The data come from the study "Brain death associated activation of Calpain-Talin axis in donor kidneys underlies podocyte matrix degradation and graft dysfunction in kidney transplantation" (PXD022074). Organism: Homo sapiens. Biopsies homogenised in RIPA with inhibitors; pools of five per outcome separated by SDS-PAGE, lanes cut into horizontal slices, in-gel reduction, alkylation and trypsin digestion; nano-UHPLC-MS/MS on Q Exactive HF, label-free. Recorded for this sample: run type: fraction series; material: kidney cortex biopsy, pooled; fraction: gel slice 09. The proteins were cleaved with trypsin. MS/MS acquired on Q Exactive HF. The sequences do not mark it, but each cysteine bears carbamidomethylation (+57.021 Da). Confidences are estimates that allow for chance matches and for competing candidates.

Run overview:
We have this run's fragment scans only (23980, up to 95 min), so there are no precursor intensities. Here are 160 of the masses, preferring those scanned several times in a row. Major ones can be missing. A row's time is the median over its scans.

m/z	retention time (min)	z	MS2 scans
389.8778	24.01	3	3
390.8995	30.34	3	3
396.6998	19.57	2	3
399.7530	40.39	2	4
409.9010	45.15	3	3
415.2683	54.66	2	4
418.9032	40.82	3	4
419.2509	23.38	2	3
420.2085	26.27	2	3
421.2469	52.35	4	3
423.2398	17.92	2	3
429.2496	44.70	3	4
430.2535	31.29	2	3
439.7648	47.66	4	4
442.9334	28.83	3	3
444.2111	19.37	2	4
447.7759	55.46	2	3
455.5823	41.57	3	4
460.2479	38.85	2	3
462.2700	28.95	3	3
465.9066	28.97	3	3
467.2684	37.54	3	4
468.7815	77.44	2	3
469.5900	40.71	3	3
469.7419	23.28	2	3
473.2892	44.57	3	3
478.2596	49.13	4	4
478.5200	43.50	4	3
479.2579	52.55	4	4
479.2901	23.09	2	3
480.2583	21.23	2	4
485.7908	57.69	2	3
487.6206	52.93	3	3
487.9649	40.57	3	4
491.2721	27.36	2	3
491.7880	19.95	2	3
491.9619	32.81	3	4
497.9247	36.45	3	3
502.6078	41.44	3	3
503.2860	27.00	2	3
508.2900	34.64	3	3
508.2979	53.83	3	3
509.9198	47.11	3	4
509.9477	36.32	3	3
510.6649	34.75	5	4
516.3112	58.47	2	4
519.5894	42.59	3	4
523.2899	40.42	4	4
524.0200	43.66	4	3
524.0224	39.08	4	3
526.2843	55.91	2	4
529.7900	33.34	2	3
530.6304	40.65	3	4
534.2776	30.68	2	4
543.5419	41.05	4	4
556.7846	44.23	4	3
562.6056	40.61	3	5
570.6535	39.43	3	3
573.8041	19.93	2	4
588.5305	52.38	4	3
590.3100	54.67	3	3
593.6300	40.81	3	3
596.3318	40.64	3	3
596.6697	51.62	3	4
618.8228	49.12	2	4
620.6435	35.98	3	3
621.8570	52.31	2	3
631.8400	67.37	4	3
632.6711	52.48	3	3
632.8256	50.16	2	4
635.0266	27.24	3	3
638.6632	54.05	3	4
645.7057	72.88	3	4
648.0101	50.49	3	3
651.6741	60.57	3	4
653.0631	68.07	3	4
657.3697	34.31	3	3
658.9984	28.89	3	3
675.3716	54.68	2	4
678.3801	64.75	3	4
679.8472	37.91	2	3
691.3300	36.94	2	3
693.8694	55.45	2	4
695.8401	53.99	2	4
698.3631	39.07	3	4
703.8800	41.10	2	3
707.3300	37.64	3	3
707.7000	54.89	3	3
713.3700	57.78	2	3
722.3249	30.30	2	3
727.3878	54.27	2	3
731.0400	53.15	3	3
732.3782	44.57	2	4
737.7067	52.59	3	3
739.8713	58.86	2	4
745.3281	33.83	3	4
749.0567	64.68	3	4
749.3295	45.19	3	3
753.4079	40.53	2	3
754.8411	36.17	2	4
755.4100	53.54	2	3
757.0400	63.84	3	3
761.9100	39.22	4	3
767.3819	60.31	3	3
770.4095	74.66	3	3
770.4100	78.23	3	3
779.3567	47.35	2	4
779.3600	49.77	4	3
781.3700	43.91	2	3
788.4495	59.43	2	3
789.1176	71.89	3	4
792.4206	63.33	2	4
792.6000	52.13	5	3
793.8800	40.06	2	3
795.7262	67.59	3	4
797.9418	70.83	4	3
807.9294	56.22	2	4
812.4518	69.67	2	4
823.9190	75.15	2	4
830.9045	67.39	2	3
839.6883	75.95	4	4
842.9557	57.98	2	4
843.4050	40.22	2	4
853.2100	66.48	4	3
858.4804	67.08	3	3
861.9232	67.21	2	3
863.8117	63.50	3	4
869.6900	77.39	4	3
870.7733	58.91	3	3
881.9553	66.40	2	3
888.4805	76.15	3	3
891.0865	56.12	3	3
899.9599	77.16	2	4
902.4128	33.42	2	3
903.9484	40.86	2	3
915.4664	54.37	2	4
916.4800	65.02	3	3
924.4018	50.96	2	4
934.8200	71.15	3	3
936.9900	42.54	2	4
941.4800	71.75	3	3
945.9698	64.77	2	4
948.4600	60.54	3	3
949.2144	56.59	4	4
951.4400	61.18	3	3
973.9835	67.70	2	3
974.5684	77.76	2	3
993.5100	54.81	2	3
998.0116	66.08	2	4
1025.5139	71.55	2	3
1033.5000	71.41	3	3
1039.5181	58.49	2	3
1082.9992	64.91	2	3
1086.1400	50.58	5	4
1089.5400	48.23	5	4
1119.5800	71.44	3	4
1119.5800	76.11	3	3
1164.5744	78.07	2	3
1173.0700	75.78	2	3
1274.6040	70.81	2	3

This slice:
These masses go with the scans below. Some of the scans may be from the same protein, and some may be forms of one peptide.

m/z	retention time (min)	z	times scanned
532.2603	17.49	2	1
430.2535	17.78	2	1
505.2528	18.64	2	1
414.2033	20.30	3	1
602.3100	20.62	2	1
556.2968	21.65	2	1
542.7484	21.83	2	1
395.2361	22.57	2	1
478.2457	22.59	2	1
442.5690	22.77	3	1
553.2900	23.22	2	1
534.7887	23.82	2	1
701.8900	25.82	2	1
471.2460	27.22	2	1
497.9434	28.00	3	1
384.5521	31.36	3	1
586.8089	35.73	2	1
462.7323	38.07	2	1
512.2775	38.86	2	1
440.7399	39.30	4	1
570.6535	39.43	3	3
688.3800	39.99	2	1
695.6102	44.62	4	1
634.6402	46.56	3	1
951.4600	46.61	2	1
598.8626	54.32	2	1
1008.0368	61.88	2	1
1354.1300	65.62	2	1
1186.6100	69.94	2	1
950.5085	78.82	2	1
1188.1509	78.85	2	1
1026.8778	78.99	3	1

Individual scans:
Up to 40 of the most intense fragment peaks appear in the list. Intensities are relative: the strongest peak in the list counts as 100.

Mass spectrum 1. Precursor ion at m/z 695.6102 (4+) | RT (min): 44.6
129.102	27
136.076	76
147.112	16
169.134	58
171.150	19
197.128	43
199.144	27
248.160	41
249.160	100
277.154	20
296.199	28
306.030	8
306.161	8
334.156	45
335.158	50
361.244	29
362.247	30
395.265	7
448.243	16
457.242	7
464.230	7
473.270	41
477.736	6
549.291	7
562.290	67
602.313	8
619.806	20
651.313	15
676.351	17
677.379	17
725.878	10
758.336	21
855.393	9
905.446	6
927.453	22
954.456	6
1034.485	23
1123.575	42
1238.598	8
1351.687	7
Suggested sequence: YIDGEKQAEPVVVLDPVSTHEPQTK
Assignment confidence: 0.99
Assigned peaks:
129.102	27	y1-H2O
136.076	76	immonium Y
147.112	16	y1
169.134	58	PV-CO internal
171.150	19	VV-CO internal
197.128	43	PV internal
199.144	27	VV internal
248.160	41	y2
249.160	100	a2
277.154	20	b2
296.199	28	PVV internal
306.030	8	n/a
306.161	8	n/a
334.156	45	n/a
335.158	50	n/a
361.244	29	n/a
362.247	30	n/a
395.265	7	PVVV internal
448.243	16	n/a
457.242	7	EKQA internal
464.230	7	y8^2
473.270	41	y4
477.736	6	n/a
549.291	7	n/a
562.290	67	y10^2
602.313	8	y5
619.806	20	y11^2
651.313	15	PVSTHE internal
676.351	17	y12^2
677.379	17	n/a
725.878	10	y13^2
758.336	21	n/a
855.393	9	n/a
905.446	6	b8
927.453	22	y8
954.456	6	n/a
1034.485	23	b9
1123.575	42	y10
1238.598	8	y11
1351.687	7	y12

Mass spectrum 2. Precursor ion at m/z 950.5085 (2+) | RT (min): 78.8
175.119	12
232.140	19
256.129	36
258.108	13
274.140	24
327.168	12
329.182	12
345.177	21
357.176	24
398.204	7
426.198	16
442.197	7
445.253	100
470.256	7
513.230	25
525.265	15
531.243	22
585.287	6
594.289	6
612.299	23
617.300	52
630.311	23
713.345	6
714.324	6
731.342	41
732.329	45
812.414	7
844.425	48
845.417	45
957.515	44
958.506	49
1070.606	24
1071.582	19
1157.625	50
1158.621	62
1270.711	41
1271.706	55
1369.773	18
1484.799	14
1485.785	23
Suggested sequence: SSVAADVISLLLNGDGGVGR
Assignment confidence: 0.99
Assigned peaks:
175.119	12	y1
232.140	19	y2
256.129	36	b3-H2O
258.108	13	AAD internal
274.140	24	b3
327.168	12	b4-H2O
329.182	12	SVAA internal
345.177	21	b4
357.176	24	VAAD internal
398.204	7	b5-H2O
426.198	16	n/a
442.197	7	n/a
445.253	100	y5
470.256	7	y10-H2O^2
513.230	25	b6-H2O
525.265	15	n/a
531.243	22	b6
585.287	6	n/a
594.289	6	n/a
612.299	23	b7-H2O
617.300	52	y7
630.311	23	b7
713.345	6	n/a
714.324	6	y8-NH3
731.342	41	y8
732.329	45	n/a
812.414	7	b9-H2O
844.425	48	y9
845.417	45	n/a
957.515	44	y10
958.506	49	n/a
1070.606	24	y11
1071.582	19	n/a
1157.625	50	y12
1158.621	62	y12 iso1
1270.711	41	y13
1271.706	55	y13 iso1
1369.773	18	y14
1484.799	14	y15
1485.785	23	n/a

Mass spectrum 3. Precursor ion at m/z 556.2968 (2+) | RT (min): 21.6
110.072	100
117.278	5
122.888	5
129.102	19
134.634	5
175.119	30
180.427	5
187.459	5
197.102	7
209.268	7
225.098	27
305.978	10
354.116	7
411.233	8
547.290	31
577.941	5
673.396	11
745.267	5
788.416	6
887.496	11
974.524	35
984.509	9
Suggested sequence: HSVDELQKR
Assignment confidence: 0.99
Assigned peaks:
110.072	100	immonium H
117.278	5	n/a
122.888	5	n/a
129.102	19	n/a
134.634	5	n/a
175.119	30	y1
180.427	5	n/a
187.459	5	n/a
197.102	7	a2
209.268	7	n/a
225.098	27	b2
305.978	10	n/a
354.116	7	n/a
411.233	8	n/a
547.290	31	parent-H2O^2
577.941	5	n/a
673.396	11	y5
745.267	5	n/a
788.416	6	y6
887.496	11	y7
974.524	35	y8
984.509	9	n/a

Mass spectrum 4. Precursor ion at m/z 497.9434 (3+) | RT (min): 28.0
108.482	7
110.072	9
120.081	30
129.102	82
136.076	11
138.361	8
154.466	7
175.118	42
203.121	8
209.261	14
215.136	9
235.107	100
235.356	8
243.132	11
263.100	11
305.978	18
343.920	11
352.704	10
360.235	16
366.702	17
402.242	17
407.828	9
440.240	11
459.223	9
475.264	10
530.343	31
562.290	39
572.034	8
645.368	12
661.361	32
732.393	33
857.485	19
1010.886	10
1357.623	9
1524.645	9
Suggested sequence: LETKYPVVSDGKR
Assignment confidence: 0.99
Assigned peaks:
108.482	7	n/a
110.072	9	n/a
120.081	30	n/a
129.102	82	n/a
136.076	11	immonium Y
138.361	8	n/a
154.466	7	n/a
175.118	42	y1
203.121	8	n/a
209.261	14	n/a
215.136	9	a2
235.107	100	n/a
235.356	8	n/a
243.132	11	b2
263.100	11	n/a
305.978	18	n/a
343.920	11	n/a
352.704	10	n/a
360.235	16	y3
366.702	17	b6^2
402.242	17	n/a
407.828	9	n/a
440.240	11	n/a
459.223	9	n/a
475.264	10	y4
530.343	31	n/a
562.290	39	y5
572.034	8	n/a
645.368	12	n/a
661.361	32	y6
732.393	33	b6
857.485	19	y8
1010.886	10	n/a
1357.623	9	n/a
1524.645	9	n/a

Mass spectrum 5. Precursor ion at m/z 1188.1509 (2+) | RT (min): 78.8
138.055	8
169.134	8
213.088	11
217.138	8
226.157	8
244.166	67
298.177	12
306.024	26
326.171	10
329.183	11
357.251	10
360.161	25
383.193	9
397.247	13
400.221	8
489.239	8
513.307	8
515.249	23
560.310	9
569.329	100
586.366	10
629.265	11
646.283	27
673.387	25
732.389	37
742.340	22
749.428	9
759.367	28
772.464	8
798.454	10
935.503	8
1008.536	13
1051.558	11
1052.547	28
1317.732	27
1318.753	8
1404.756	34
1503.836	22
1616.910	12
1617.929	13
Suggested sequence: IMDATNILVSPLVYLYPDIPK
Assignment confidence: 0.99
Assigned peaks:
138.055	8	n/a
169.134	8	n/a
213.088	11	PD internal
217.138	8	a2
226.157	8	n/a
244.166	67	y2
298.177	12	SPL internal
306.024	26	n/a
326.171	10	PDI internal
329.183	11	TNI internal
357.251	10	y3
360.161	25	b3
383.193	9	n/a
397.247	13	n/a
400.221	8	ATNI internal
489.239	8	n/a
513.307	8	n/a
515.249	23	n/a
560.310	9	n/a
569.329	100	y5
586.366	10	n/a
629.265	11	b6-NH3
646.283	27	b6
673.387	25	n/a
732.389	37	y6
742.340	22	b7-NH3
749.428	9	n/a
759.367	28	b7
772.464	8	n/a
798.454	10	n/a
935.503	8	n/a
1008.536	13	y8
1051.558	11	n/a
1052.547	28	n/a
1317.732	27	y11
1318.753	8	n/a
1404.756	34	y12
1503.836	22	y13
1616.910	12	y14
1617.929	13	n/a

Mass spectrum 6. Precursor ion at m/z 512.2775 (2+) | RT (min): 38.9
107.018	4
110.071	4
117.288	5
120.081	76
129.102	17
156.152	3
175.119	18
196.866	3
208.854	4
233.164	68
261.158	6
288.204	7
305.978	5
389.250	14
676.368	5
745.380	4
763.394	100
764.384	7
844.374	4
Suggested sequence: FISATDTIR
Assignment confidence: 0.99
Assigned peaks:
107.018	4	n/a
110.071	4	n/a
117.288	5	n/a
120.081	76	immonium F
129.102	17	n/a
156.152	3	n/a
175.119	18	y1
196.866	3	n/a
208.854	4	n/a
233.164	68	a2
261.158	6	b2
288.204	7	y2
305.978	5	n/a
389.250	14	y3
676.368	5	y6
745.380	4	y7-H2O
763.394	100	y7
764.384	7	n/a
844.374	4	n/a

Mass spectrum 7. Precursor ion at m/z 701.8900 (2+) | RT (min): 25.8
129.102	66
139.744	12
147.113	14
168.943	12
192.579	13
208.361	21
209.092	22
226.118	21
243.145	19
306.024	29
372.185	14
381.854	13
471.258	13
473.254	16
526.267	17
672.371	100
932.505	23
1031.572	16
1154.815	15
Suggested sequence: NKEVFIPQDGKK
Assignment confidence: 0.90
Assigned peaks:
129.102	66	y1-H2O
139.744	12	n/a
147.113	14	y1
168.943	12	n/a
192.579	13	n/a
208.361	21	n/a
209.092	22	n/a
226.118	21	b2-NH3
243.145	19	b2
306.024	29	n/a
372.185	14	b3
381.854	13	n/a
471.258	13	b4
473.254	16	n/a
526.267	17	n/a
672.371	100	y6
932.505	23	y8
1031.572	16	y9
1154.815	15	n/a

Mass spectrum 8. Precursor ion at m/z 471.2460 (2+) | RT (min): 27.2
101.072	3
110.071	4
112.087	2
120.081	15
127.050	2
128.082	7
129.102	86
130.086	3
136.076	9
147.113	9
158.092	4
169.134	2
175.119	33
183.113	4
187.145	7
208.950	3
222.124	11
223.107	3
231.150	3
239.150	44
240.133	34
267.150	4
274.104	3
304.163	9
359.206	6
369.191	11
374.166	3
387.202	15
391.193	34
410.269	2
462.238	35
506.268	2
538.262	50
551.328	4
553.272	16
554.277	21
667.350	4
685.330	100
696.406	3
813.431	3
Suggested sequence: QKFFSER
Assignment confidence: 0.99
Assigned peaks:
101.072	3	a1
110.071	4	n/a
112.087	2	immonium R-NH3
120.081	15	immonium F
127.050	2	n/a
128.082	7	n/a
129.102	86	n/a
130.086	3	n/a
136.076	9	n/a
147.113	9	n/a
158.092	4	y1-NH3
169.134	2	n/a
175.119	33	y1
183.113	4	n/a
187.145	7	n/a
208.950	3	n/a
222.124	11	n/a
223.107	3	n/a
231.150	3	n/a
239.150	44	b2-H2O
240.133	34	b2-NH3
267.150	4	b4-H2O^2
274.104	3	n/a
304.163	9	y2
359.206	6	n/a
369.191	11	n/a
374.166	3	y3-NH3
387.202	15	b3-NH3
391.193	34	y3
410.269	2	n/a
462.238	35	parent-H2O^2
506.268	2	n/a
538.262	50	y4
551.328	4	n/a
553.272	16	n/a
554.277	21	n/a
667.350	4	n/a
685.330	100	y5
696.406	3	n/a
813.431	3	y6

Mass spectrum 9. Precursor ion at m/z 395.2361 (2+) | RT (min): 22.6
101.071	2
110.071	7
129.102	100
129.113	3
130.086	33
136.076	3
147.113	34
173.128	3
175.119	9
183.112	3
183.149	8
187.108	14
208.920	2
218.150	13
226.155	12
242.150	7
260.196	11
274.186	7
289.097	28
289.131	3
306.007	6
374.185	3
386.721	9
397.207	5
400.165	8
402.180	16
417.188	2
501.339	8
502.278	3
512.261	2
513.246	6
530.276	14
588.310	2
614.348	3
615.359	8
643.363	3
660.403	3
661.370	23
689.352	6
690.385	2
Suggested sequence: KCGALLK
Assignment confidence: 0.99
Assigned peaks:
101.071	2	n/a
110.071	7	n/a
129.102	100	y1-H2O
129.113	3	n/a
130.086	33	y1-NH3
136.076	3	n/a
147.113	34	y1
173.128	3	n/a
175.119	9	n/a
183.112	3	n/a
183.149	8	n/a
187.108	14	n/a
208.920	2	n/a
218.150	13	n/a
226.155	12	n/a
242.150	7	GAL internal
260.196	11	y2
274.186	7	n/a
289.097	28	CGA internal
289.131	3	b2
306.007	6	n/a
374.185	3	n/a
386.721	9	parent-NH3^2
397.207	5	n/a
400.165	8	b4-NH3
402.180	16	CGAL internal
417.188	2	b4
501.339	8	y5
502.278	3	a5
512.261	2	b5-H2O
513.246	6	b5-NH3
530.276	14	b5
588.310	2	n/a
614.348	3	n/a
615.359	8	n/a
643.363	3	b6
660.403	3	n/a
661.370	23	y6
689.352	6	n/a
690.385	2	n/a

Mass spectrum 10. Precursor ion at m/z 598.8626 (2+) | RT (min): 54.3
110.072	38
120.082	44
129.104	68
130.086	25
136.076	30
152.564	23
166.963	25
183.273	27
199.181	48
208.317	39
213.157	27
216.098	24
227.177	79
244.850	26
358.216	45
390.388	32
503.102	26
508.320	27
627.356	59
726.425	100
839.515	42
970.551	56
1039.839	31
Suggested sequence: ILMLVGVQPAR
Assignment confidence: 0.90
Assigned peaks:
110.072	38	n/a
120.082	44	n/a
129.104	68	n/a
130.086	25	n/a
136.076	30	n/a
152.564	23	n/a
166.963	25	n/a
183.273	27	n/a
199.181	48	a2
208.317	39	n/a
213.157	27	n/a
216.098	24	n/a
227.177	79	b2
244.850	26	n/a
358.216	45	b3
390.388	32	n/a
503.102	26	n/a
508.320	27	n/a
627.356	59	y6
726.425	100	y7
839.515	42	y8
970.551	56	y9
1039.839	31	n/a

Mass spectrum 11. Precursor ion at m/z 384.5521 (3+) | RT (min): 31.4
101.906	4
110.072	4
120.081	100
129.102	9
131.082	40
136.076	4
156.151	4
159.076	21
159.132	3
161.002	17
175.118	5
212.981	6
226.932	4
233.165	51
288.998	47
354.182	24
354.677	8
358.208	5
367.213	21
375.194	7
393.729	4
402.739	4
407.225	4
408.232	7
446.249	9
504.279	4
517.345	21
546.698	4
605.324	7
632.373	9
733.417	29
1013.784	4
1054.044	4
Suggested sequence: FISATDTIRK
Assignment confidence: 0.99
Assigned peaks:
101.906	4	n/a
110.072	4	n/a
120.081	100	immonium F
129.102	9	y1-H2O
131.082	40	SA-CO internal
136.076	4	n/a
156.151	4	n/a
159.076	21	SA internal
159.132	3	n/a
161.002	17	n/a
175.118	5	n/a
212.981	6	n/a
226.932	4	n/a
233.165	51	a2
288.998	47	n/a
354.182	24	n/a
354.677	8	n/a
358.208	5	y6-H2O^2
367.213	21	y6^2
375.194	7	n/a
393.729	4	y7-H2O^2
402.739	4	n/a
407.225	4	n/a
408.232	7	n/a
446.249	9	y8^2
504.279	4	n/a
517.345	21	y4
546.698	4	n/a
605.324	7	n/a
632.373	9	y5
733.417	29	y6
1013.784	4	n/a
1054.044	4	n/a

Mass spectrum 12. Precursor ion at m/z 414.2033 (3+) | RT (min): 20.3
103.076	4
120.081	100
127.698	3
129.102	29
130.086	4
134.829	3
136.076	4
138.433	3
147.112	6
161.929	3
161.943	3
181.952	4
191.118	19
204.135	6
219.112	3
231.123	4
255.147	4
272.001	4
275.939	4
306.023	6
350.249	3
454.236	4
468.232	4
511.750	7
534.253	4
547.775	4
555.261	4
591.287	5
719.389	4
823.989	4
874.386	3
Suggested sequence: FASSEKHSYGK
Assignment confidence: 0.99
Assigned peaks:
103.076	4	n/a
120.081	100	immonium F
127.698	3	n/a
129.102	29	y1-H2O
130.086	4	y1-NH3
134.829	3	n/a
136.076	4	immonium Y
138.433	3	n/a
147.112	6	y1
161.929	3	n/a
161.943	3	n/a
181.952	4	n/a
191.118	19	a2
204.135	6	y2
219.112	3	b2
231.123	4	n/a
255.147	4	n/a
272.001	4	n/a
275.939	4	n/a
306.023	6	n/a
350.249	3	n/a
454.236	4	y4
468.232	4	y8^2
511.750	7	y9^2
534.253	4	n/a
547.775	4	n/a
555.261	4	n/a
591.287	5	y5
719.389	4	y6
823.989	4	n/a
874.386	3	n/a

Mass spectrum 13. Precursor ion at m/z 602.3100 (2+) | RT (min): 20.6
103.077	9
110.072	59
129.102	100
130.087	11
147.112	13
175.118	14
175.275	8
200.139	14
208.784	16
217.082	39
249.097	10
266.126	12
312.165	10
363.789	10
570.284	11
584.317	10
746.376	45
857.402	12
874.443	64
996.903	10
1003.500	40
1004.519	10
Suggested sequence: not identified

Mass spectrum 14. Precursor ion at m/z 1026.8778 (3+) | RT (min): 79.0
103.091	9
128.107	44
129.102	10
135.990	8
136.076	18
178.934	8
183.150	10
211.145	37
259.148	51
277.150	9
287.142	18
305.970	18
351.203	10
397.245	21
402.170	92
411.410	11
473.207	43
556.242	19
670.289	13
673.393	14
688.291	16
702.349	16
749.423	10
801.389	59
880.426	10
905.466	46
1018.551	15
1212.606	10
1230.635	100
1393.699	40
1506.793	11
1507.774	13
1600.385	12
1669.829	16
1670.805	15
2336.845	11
Suggested sequence: (+26.02)-IM(+15.99)DATNILVSPLVYLYPDIPKEEAFGK
Assignment confidence: 0.40
Assigned peaks:
103.091	9	n/a
128.107	44	n/a
129.102	10	y1-H2O
135.990	8	n/a
136.076	18	immonium Y
178.934	8	n/a
183.150	10	PL-CO internal
211.145	37	PL internal
259.148	51	a2
277.150	9	n/a
287.142	18	b2
305.970	18	n/a
351.203	10	y3
397.245	21	LVSP internal
402.170	92	b3
411.410	11	n/a
473.207	43	b4
556.242	19	b5-H2O
670.289	13	b6-H2O
673.393	14	n/a
688.291	16	b6
702.349	16	PKEEAF internal
749.423	10	PLVYLY internal
801.389	59	b7
880.426	10	n/a
905.466	46	y8
1018.551	15	y9
1212.606	10	y11-H2O
1230.635	100	y11
1393.699	40	y12
1506.793	11	y13
1507.774	13	n/a
1600.385	12	n/a
1669.829	16	y14
1670.805	15	n/a
2336.845	11	n/a

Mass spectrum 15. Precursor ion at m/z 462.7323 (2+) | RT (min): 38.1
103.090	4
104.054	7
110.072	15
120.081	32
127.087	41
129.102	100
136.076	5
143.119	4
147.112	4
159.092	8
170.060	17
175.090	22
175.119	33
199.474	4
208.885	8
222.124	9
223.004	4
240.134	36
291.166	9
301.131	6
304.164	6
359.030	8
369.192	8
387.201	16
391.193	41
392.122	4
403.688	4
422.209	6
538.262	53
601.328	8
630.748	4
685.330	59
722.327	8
Against scan 8, the neutral mass is about 17.03 Da lighter. Recurring here: that scan's y1, y2, y3, y4 and y5.
Suggested sequence: (-17.03)-QKFFSER
Assignment confidence: 0.99
Assigned peaks:
103.090	4	n/a
104.054	7	n/a
110.072	15	n/a
120.081	32	immonium F
127.087	41	n/a
129.102	100	n/a
136.076	5	n/a
143.119	4	n/a
147.112	4	n/a
159.092	8	n/a
170.060	17	n/a
175.090	22	n/a
175.119	33	y1
199.474	4	n/a
208.885	8	n/a
222.124	9	b2-H2O
223.004	4	n/a
240.134	36	b2
291.166	9	n/a
301.131	6	n/a
304.164	6	y2
359.030	8	n/a
369.192	8	b3-H2O
387.201	16	b3
391.193	41	y3
392.122	4	n/a
403.688	4	n/a
422.209	6	n/a
538.262	53	y4
601.328	8	n/a
630.748	4	n/a
685.330	59	y5
722.327	8	n/a

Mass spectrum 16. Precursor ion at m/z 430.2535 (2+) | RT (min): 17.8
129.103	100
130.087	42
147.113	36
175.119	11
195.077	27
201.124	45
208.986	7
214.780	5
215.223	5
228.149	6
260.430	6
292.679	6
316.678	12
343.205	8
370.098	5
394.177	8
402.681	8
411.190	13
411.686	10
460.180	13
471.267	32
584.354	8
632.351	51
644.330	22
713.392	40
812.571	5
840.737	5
Suggested sequence: ARKDLEK
Assignment confidence: 0.75
Assigned peaks:
129.103	100	y1-H2O
130.087	42	y1-NH3
147.113	36	y1
175.119	11	n/a
195.077	27	n/a
201.124	45	n/a
208.986	7	n/a
214.780	5	n/a
215.223	5	n/a
228.149	6	b2
260.430	6	n/a
292.679	6	b5^2
316.678	12	y5^2
343.205	8	n/a
370.098	5	n/a
394.177	8	n/a
402.681	8	n/a
411.190	13	n/a
411.686	10	n/a
460.180	13	n/a
471.267	32	b4
584.354	8	b5
632.351	51	y5
644.330	22	n/a
713.392	40	b6
812.571	5	n/a
840.737	5	n/a

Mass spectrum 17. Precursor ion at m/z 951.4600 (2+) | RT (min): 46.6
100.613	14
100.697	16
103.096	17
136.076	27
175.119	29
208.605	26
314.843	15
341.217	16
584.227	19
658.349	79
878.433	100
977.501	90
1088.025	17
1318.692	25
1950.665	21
Suggested sequence: ESYGFNNIVGYPKEER
Assignment confidence: 0.90
Assigned peaks:
100.613	14	n/a
100.697	16	n/a
103.096	17	n/a
136.076	27	immonium Y
175.119	29	y1
208.605	26	n/a
314.843	15	n/a
341.217	16	n/a
584.227	19	b5
658.349	79	y5
878.433	100	y7
977.501	90	y8
1088.025	17	n/a
1318.692	25	n/a
1950.665	21	n/a

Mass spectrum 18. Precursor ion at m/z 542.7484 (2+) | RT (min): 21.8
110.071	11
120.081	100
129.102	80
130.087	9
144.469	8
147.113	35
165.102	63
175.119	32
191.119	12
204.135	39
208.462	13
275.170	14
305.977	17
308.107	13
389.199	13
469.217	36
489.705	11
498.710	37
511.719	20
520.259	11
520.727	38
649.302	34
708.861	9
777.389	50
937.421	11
Suggested sequence: FCKENMAGK
Assignment confidence: 0.99
Assigned peaks:
110.071	11	n/a
120.081	100	immonium F
129.102	80	y1-H2O
130.087	9	y1-NH3
144.469	8	n/a
147.113	35	y1
165.102	63	n/a
175.119	32	n/a
191.119	12	n/a
204.135	39	y2
208.462	13	n/a
275.170	14	y3
305.977	17	n/a
308.107	13	b2
389.199	13	y7^2
469.217	36	y8^2
489.705	11	n/a
498.710	37	n/a
511.719	20	n/a
520.259	11	y5
520.727	38	n/a
649.302	34	y6
708.861	9	n/a
777.389	50	y7
937.421	11	y8

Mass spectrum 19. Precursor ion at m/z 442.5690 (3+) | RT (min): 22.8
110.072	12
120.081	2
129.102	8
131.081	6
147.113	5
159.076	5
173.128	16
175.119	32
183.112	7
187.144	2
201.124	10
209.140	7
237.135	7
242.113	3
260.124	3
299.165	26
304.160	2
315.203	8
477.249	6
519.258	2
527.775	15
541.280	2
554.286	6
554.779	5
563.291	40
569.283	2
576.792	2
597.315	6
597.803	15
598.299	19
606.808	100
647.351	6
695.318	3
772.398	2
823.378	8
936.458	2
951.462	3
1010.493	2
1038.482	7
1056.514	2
Suggested sequence: ISATLQDRHER
Assignment confidence: 0.99
Assigned peaks:
110.072	12	immonium H
120.081	2	n/a
129.102	8	n/a
131.081	6	SA-CO internal
147.113	5	n/a
159.076	5	SA internal
173.128	16	a2
175.119	32	y1
183.112	7	b2-H2O
187.144	2	n/a
201.124	10	b2
209.140	7	n/a
237.135	7	n/a
242.113	3	SAT-H2O internal
260.124	3	SAT internal
299.165	26	y4^2
304.160	2	y2
315.203	8	n/a
477.249	6	y7^2
519.258	2	y8-NH3^2
527.775	15	y8^2
541.280	2	n/a
554.286	6	y9-H2O^2
554.779	5	y9-NH3^2
563.291	40	y9^2
569.283	2	n/a
576.792	2	n/a
597.315	6	n/a
597.803	15	y10-H2O^2
598.299	19	y10-NH3^2
606.808	100	y10^2
647.351	6	n/a
695.318	3	y5-NH3
772.398	2	n/a
823.378	8	y6-NH3
936.458	2	y7-NH3
951.462	3	n/a
1010.493	2	n/a
1038.482	7	n/a
1056.514	2	n/a

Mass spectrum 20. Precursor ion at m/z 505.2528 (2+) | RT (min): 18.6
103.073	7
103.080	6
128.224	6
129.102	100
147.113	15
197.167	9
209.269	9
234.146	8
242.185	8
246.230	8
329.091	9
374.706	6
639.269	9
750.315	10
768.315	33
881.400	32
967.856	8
Suggested sequence: KLEGCTSSK
Assignment confidence: 0.99
Assigned peaks:
103.073	7	n/a
103.080	6	n/a
128.224	6	n/a
129.102	100	y1-H2O
147.113	15	y1
197.167	9	n/a
209.269	9	n/a
234.146	8	y2
242.185	8	b2
246.230	8	n/a
329.091	9	n/a
374.706	6	n/a
639.269	9	y6
750.315	10	y7-H2O
768.315	33	y7
881.400	32	y8
967.856	8	n/a

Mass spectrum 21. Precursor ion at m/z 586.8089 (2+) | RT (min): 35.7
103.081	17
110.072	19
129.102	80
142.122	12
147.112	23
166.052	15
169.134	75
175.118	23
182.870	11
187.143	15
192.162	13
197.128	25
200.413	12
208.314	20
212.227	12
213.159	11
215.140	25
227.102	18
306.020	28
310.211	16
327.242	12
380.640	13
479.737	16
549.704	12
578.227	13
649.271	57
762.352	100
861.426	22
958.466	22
Suggested sequence: ITPVLACQDR
Assignment confidence: 0.99
Assigned peaks:
103.081	17	n/a
110.072	19	n/a
129.102	80	n/a
142.122	12	n/a
147.112	23	n/a
166.052	15	n/a
169.134	75	n/a
175.118	23	y1
182.870	11	n/a
187.143	15	a2
192.162	13	n/a
197.128	25	b2-H2O
200.413	12	n/a
208.314	20	n/a
212.227	12	n/a
213.159	11	VL internal
215.140	25	b2
227.102	18	n/a
306.020	28	n/a
310.211	16	PVL internal
327.242	12	n/a
380.640	13	n/a
479.737	16	y8^2
549.704	12	n/a
578.227	13	y4
649.271	57	y5
762.352	100	y6
861.426	22	y7
958.466	22	y8

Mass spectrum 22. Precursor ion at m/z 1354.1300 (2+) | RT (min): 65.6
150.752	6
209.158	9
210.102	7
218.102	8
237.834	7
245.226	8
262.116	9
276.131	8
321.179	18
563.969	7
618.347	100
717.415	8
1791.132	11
Suggested sequence: NFSSISAALEDSQSSFSACVPSLSSK with an M+1 precursor
Assignment confidence: 0.50
Lower-ranked matches: N(+0.98)FSSISAALEDSQSSFSACVPSLSSK, 0.05
A deamidated peptide is hard to tell from a heavier isotope of the unmodified one.
Assigned peaks (best match):
150.752	6	n/a
209.158	9	n/a
210.102	7	n/a
218.102	8	n/a
237.834	7	n/a
245.226	8	n/a
262.116	9	b2
276.131	8	n/a
321.179	18	y3
563.969	7	n/a
618.347	100	y6
717.415	8	y7
1791.132	11	n/a

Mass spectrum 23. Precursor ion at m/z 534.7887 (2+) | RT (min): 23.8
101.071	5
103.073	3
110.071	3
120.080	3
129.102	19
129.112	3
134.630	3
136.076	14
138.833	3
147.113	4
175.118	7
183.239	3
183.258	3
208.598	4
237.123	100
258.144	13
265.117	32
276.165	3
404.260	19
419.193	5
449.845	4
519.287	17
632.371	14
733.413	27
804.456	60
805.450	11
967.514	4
Suggested sequence: TYATIDKTR
Assignment confidence: 0.99
Assigned peaks:
101.071	5	n/a
103.073	3	n/a
110.071	3	n/a
120.080	3	n/a
129.102	19	n/a
129.112	3	immonium R
134.630	3	n/a
136.076	14	immonium Y
138.833	3	n/a
147.113	4	n/a
175.118	7	y1
183.239	3	n/a
183.258	3	n/a
208.598	4	n/a
237.123	100	a2
258.144	13	n/a
265.117	32	b2
276.165	3	y2
404.260	19	y3
419.193	5	b4-H2O
449.845	4	n/a
519.287	17	y4
632.371	14	y5
733.413	27	y6
804.456	60	y7
805.450	11	n/a
967.514	4	y8

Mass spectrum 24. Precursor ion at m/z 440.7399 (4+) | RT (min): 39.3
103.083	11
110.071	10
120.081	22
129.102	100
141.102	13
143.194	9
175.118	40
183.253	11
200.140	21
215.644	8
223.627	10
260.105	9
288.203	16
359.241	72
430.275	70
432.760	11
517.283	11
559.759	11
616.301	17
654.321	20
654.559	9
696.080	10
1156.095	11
Suggested sequence: IKVCIDKDSGDVAALR
Assignment confidence: 0.90
Assigned peaks:
103.083	11	n/a
110.071	10	n/a
120.081	22	n/a
129.102	100	n/a
141.102	13	n/a
143.194	9	n/a
175.118	40	y1
183.253	11	n/a
200.140	21	n/a
215.644	8	y4^2
223.627	10	n/a
260.105	9	VC internal
288.203	16	y2
359.241	72	y3
430.275	70	y4
432.760	11	n/a
517.283	11	n/a
559.759	11	n/a
616.301	17	b11^2
654.321	20	n/a
654.559	9	n/a
696.080	10	n/a
1156.095	11	n/a

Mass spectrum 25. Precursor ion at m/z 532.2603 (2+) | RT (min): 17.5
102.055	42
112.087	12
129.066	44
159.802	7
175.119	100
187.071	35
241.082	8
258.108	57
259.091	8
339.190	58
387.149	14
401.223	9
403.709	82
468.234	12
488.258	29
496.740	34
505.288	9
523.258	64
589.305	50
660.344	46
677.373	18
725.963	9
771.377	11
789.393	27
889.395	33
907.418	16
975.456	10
Suggested sequence: AGEEATSSRR
Assignment confidence: 0.99
Assigned peaks:
102.055	42	immonium E
112.087	12	immonium R-NH3
129.066	44	b2
159.802	7	n/a
175.119	100	y1
187.071	35	GE internal
241.082	8	EE-H2O internal
258.108	57	b3
259.091	8	EE internal
339.190	58	y6^2
387.149	14	b4
401.223	9	y3-NH3
403.709	82	y7^2
468.234	12	y8^2
488.258	29	y4-NH3
496.740	34	y9^2
505.288	9	y4
523.258	64	parent-H2O^2
589.305	50	y5-NH3
660.344	46	y6-NH3
677.373	18	y6
725.963	9	n/a
771.377	11	n/a
789.393	27	y7-NH3
889.395	33	b9
907.418	16	n/a
975.456	10	y9-NH3

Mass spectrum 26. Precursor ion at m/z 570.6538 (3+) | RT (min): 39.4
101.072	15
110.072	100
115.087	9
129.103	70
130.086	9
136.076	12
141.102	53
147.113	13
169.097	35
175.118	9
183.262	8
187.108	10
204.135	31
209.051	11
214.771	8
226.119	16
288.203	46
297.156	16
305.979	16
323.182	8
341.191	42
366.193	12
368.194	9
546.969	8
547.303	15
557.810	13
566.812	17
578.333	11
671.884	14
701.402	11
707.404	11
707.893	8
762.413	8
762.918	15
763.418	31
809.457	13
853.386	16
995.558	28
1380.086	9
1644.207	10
Suggested sequence: APQAPLHSVVQQLHGK
Assignment confidence: 0.99
Assigned peaks:
101.072	15	immonium Q
110.072	100	immonium H
115.087	9	n/a
129.103	70	y1-H2O
130.086	9	y1-NH3
136.076	12	n/a
141.102	53	a2
147.113	13	y1
169.097	35	b2
175.118	9	n/a
183.262	8	n/a
187.108	10	y2-NH3
204.135	31	y2
209.051	11	n/a
214.771	8	n/a
226.119	16	PQ internal
288.203	46	n/a
297.156	16	b3
305.979	16	n/a
323.182	8	y3-H2O
341.191	42	y3
366.193	12	n/a
368.194	9	b4
546.969	8	n/a
547.303	15	n/a
557.810	13	y10-H2O^2
566.812	17	y10^2
578.333	11	b6
671.884	14	y12^2
701.402	11	n/a
707.404	11	y13^2
707.893	8	n/a
762.413	8	y14-H2O^2
762.918	15	y14-NH3^2
763.418	31	n/a
809.457	13	y7
853.386	16	n/a
995.558	28	y9
1380.086	9	n/a
1644.207	10	n/a

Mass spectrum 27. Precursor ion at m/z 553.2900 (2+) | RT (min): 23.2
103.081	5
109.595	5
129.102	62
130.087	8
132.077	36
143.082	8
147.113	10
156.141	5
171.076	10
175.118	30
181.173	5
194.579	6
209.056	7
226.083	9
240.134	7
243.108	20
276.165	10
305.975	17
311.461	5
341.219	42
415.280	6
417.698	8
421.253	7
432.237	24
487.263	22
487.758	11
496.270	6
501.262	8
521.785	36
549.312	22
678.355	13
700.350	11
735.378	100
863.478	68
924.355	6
Suggested sequence: NQKGEQVFR
Assignment confidence: 0.99
Assigned peaks:
103.081	5	n/a
109.595	5	n/a
129.102	62	n/a
130.087	8	n/a
132.077	36	n/a
143.082	8	n/a
147.113	10	n/a
156.141	5	n/a
171.076	10	n/a
175.118	30	y1
181.173	5	n/a
194.579	6	n/a
209.056	7	n/a
226.083	9	b2-NH3
240.134	7	n/a
243.108	20	b2
276.165	10	n/a
305.975	17	n/a
311.461	5	n/a
341.219	42	n/a
415.280	6	n/a
417.698	8	n/a
421.253	7	y3
432.237	24	y7^2
487.263	22	y8-H2O^2
487.758	11	y8-NH3^2
496.270	6	y8^2
501.262	8	n/a
521.785	36	n/a
549.312	22	y4
678.355	13	y5
700.350	11	n/a
735.378	100	y6
863.478	68	y7
924.355	6	n/a

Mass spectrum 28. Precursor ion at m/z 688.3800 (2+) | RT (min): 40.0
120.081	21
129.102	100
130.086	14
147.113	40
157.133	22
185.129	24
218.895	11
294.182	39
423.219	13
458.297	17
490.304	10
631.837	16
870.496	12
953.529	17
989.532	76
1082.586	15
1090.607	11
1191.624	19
Suggested sequence: LATTPVRVDEFK
Assignment confidence: 0.99
Assigned peaks:
120.081	21	immonium F
129.102	100	y1-H2O
130.086	14	y1-NH3
147.113	40	y1
157.133	22	a2
185.129	24	b2
218.895	11	n/a
294.182	39	y2
423.219	13	y3
458.297	17	n/a
490.304	10	n/a
631.837	16	y11^2
870.496	12	n/a
953.529	17	b9
989.532	76	y8
1082.586	15	b10
1090.607	11	y9
1191.624	19	y10

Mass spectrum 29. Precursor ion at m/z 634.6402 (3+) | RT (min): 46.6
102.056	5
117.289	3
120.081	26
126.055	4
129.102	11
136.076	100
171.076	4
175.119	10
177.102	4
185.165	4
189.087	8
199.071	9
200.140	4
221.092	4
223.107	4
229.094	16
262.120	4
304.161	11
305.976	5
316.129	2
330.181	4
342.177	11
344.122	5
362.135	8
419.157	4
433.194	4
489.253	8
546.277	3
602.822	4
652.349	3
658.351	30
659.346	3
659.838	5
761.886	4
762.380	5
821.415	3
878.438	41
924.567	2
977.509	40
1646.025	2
The same neutral mass as scan 17, in a different charge state and at about the same time. Recurring here: that scan's y1, y5, y7 and y8.
Suggested sequence: ESYGFNNIVGYPKEER
Assignment confidence: 0.99
Assigned peaks:
102.056	5	a1
117.289	3	n/a
120.081	26	immonium F
126.055	4	n/a
129.102	11	n/a
136.076	100	immonium Y
171.076	4	n/a
175.119	10	y1
177.102	4	n/a
185.165	4	n/a
189.087	8	a2
199.071	9	b2-H2O
200.140	4	n/a
221.092	4	YG internal
223.107	4	n/a
229.094	16	NN internal
262.120	4	FN internal
304.161	11	y2
305.976	5	n/a
316.129	2	n/a
330.181	4	n/a
342.177	11	NNI internal
344.122	5	n/a
362.135	8	b3-H2O
419.157	4	b4-H2O
433.194	4	n/a
489.253	8	y8^2
546.277	3	n/a
602.822	4	y10^2
652.349	3	n/a
658.351	30	y5
659.346	3	n/a
659.838	5	y11^2
761.886	4	y13^2
762.380	5	n/a
821.415	3	y6
878.438	41	y7
924.567	2	n/a
977.509	40	y8
1646.025	2	n/a

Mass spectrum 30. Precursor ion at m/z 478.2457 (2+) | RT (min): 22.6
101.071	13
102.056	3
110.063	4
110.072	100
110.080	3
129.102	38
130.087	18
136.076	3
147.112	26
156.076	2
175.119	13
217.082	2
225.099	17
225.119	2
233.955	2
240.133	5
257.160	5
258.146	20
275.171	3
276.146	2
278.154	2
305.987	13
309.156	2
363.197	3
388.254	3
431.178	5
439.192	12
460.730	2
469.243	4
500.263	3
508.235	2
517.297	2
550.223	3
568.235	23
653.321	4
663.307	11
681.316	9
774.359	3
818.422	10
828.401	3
Against scan 3, the neutral mass is about 156.10 Da lighter. Shared peaks include that scan's b2. Shifted by that mass: scan 3's y5 to 517.297 (y4 here), y8 to 818.422 (y7 here).
Suggested sequence: HSVDELQK
Assignment confidence: 0.99
Assigned peaks:
101.071	13	immonium Q
102.056	3	immonium E
110.063	4	n/a
110.072	100	immonium H
110.080	3	n/a
129.102	38	y1-H2O
130.087	18	y1-NH3
136.076	3	n/a
147.112	26	y1
156.076	2	n/a
175.119	13	n/a
217.082	2	n/a
225.099	17	b2
225.119	2	n/a
233.955	2	n/a
240.133	5	n/a
257.160	5	y2-H2O
258.146	20	y2-NH3
275.171	3	y2
276.146	2	n/a
278.154	2	n/a
305.987	13	n/a
309.156	2	n/a
363.197	3	n/a
388.254	3	y3
431.178	5	SVDE internal
439.192	12	b4
460.730	2	n/a
469.243	4	parent-H2O^2
500.263	3	n/a
508.235	2	n/a
517.297	2	y4
550.223	3	b5-H2O
568.235	23	b5
653.321	4	a6
663.307	11	b6-H2O
681.316	9	b6
774.359	3	n/a
818.422	10	y7
828.401	3	n/a

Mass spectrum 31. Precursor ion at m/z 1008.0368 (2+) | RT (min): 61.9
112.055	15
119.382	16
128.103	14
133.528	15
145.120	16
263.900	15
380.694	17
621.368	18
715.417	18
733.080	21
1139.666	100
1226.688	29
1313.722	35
Suggested sequence: ETSALEASSPLLTGQILER
Assignment confidence: 0.60
Assigned peaks:
112.055	15	n/a
119.382	16	n/a
128.103	14	n/a
133.528	15	n/a
145.120	16	n/a
263.900	15	n/a
380.694	17	n/a
621.368	18	n/a
715.417	18	y6
733.080	21	n/a
1139.666	100	y10
1226.688	29	y11
1313.722	35	y12

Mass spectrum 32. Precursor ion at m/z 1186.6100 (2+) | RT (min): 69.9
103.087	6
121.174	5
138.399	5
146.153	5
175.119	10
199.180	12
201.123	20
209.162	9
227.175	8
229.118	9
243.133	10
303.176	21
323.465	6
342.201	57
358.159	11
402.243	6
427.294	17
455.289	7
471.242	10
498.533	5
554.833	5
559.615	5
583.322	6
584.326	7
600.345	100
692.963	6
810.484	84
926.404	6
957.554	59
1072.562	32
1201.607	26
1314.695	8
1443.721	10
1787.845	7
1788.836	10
Suggested sequence: no confident match
Part of the spectrum fits: LLDIESQEELEDFPLPTVQR/2 at m/z 1186.11, with y1 175.119, b2 227.175, y2 303.176, b3 342.201, y3 402.243, b4 455.289, b5 584.326, y5 600.345, y7 810.484, y8 957.554

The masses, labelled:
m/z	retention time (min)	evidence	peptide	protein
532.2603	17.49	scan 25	AGEEATSSRR	ARHGAP18
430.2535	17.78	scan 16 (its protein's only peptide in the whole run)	ARKDLEK (uncertain)	ARHGEF7 (or a close relative), if the peptide is right (rests on one peptide)
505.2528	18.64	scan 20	KLEGCTSSK	SHTN1
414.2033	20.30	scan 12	FASSEKHSYGK	CARS1
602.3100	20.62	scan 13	unknown	-
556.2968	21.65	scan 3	HSVDELQKR	SHTN1
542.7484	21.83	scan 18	FCKENMAGK	STAT3
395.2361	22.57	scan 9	KCGALLK	DMGDH
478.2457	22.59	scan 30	HSVDELQK	SHTN1
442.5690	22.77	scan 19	ISATLQDRHER	VPS51
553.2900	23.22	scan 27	NQKGEQVFR	MYORG
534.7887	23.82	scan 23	TYATIDKTR	COG2
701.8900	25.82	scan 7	NKEVFIPQDGKK	CARS1
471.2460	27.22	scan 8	QKFFSER	RPS6KA1 (or a close relative)
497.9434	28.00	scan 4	LETKYPVVSDGKR	PLOD1
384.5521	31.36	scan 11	FISATDTIRK	VPS51
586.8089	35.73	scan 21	ITPVLACQDR	BBS7
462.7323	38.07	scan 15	(-17.03)-QKFFSER	RPS6KA1 (or a close relative)
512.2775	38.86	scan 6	FISATDTIR	VPS51
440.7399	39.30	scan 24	IKVCIDKDSGDVAALR	STAT3
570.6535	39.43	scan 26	APQAPLHSVVQQLHGK	RPS6KA1
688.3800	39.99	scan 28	LATTPVRVDEFK	DMGDH
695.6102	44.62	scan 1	YIDGEKQAEPVVVLDPVSTHEPQTK	SHTN1
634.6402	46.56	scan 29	ESYGFNNIVGYPKEER	DMGDH
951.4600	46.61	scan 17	ESYGFNNIVGYPKEER	DMGDH
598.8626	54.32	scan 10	ILMLVGVQPAR	SLC13A3
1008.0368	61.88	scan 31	ETSALEASSPLLTGQILER (uncertain)	COG2, if the peptide is right
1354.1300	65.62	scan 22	NFSSISAALEDSQSSFSACVPSLSSK with an M+1 precursor (only a guess)	COG2, if the peptide is right
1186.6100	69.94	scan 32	unknown	-
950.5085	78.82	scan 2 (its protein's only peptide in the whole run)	SSVAADVISLLLNGDGGVGR	THBD (rests on one peptide)
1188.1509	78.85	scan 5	IMDATNILVSPLVYLYPDIPK	STAT3
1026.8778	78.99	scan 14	(+26.02)-IM(+15.99)DATNILVSPLVYLYPDIPKEEAFGK (only a guess)	STAT3, if the peptide is right

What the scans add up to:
- Scans 1, 3, 20 and 30: 4 peptides of Shootin-1 (SHTN1, A0MZ66). These scans cover residues 336-344, 546-554 and 569-593 of its 631 residues.
- Scans 5, 18 and 24: 3 peptides of Signal transducer and activator of transcription 3 (STAT3, P40763). These scans cover residues 364-379, 549-557 and 659-679 of its 770 residues. Scan 14 may belong here too.
- Scans 6, 11 and 19: 3 peptides of Vacuolar protein sorting-associated protein 51 homolog (VPS51, Q9UID3). These scans cover residues 115-124 and 153-163 of its 782 residues.
- Scans 7 and 12: 2 peptides of Cysteine--tRNA ligase, cytoplasmic (CARS1, P49589). These scans cover residues 38-49 and 275-285 of its 748 residues.
- Scans 8, 15 and 26: 2 peptides of Ribosomal protein S6 kinase alpha-1 (RPS6KA1, Q15418). These scans cover residues 395-410 and 504-510 of its 735 residues. 1 of the peptides could also come from a close relative.
- Scans 9, 17, 28 and 29: 3 peptides of Dimethylglycine dehydrogenase, mitochondrial (DMGDH, Q9UI17). These scans cover residues 137-148, 208-214 and 447-462 of its 866 residues.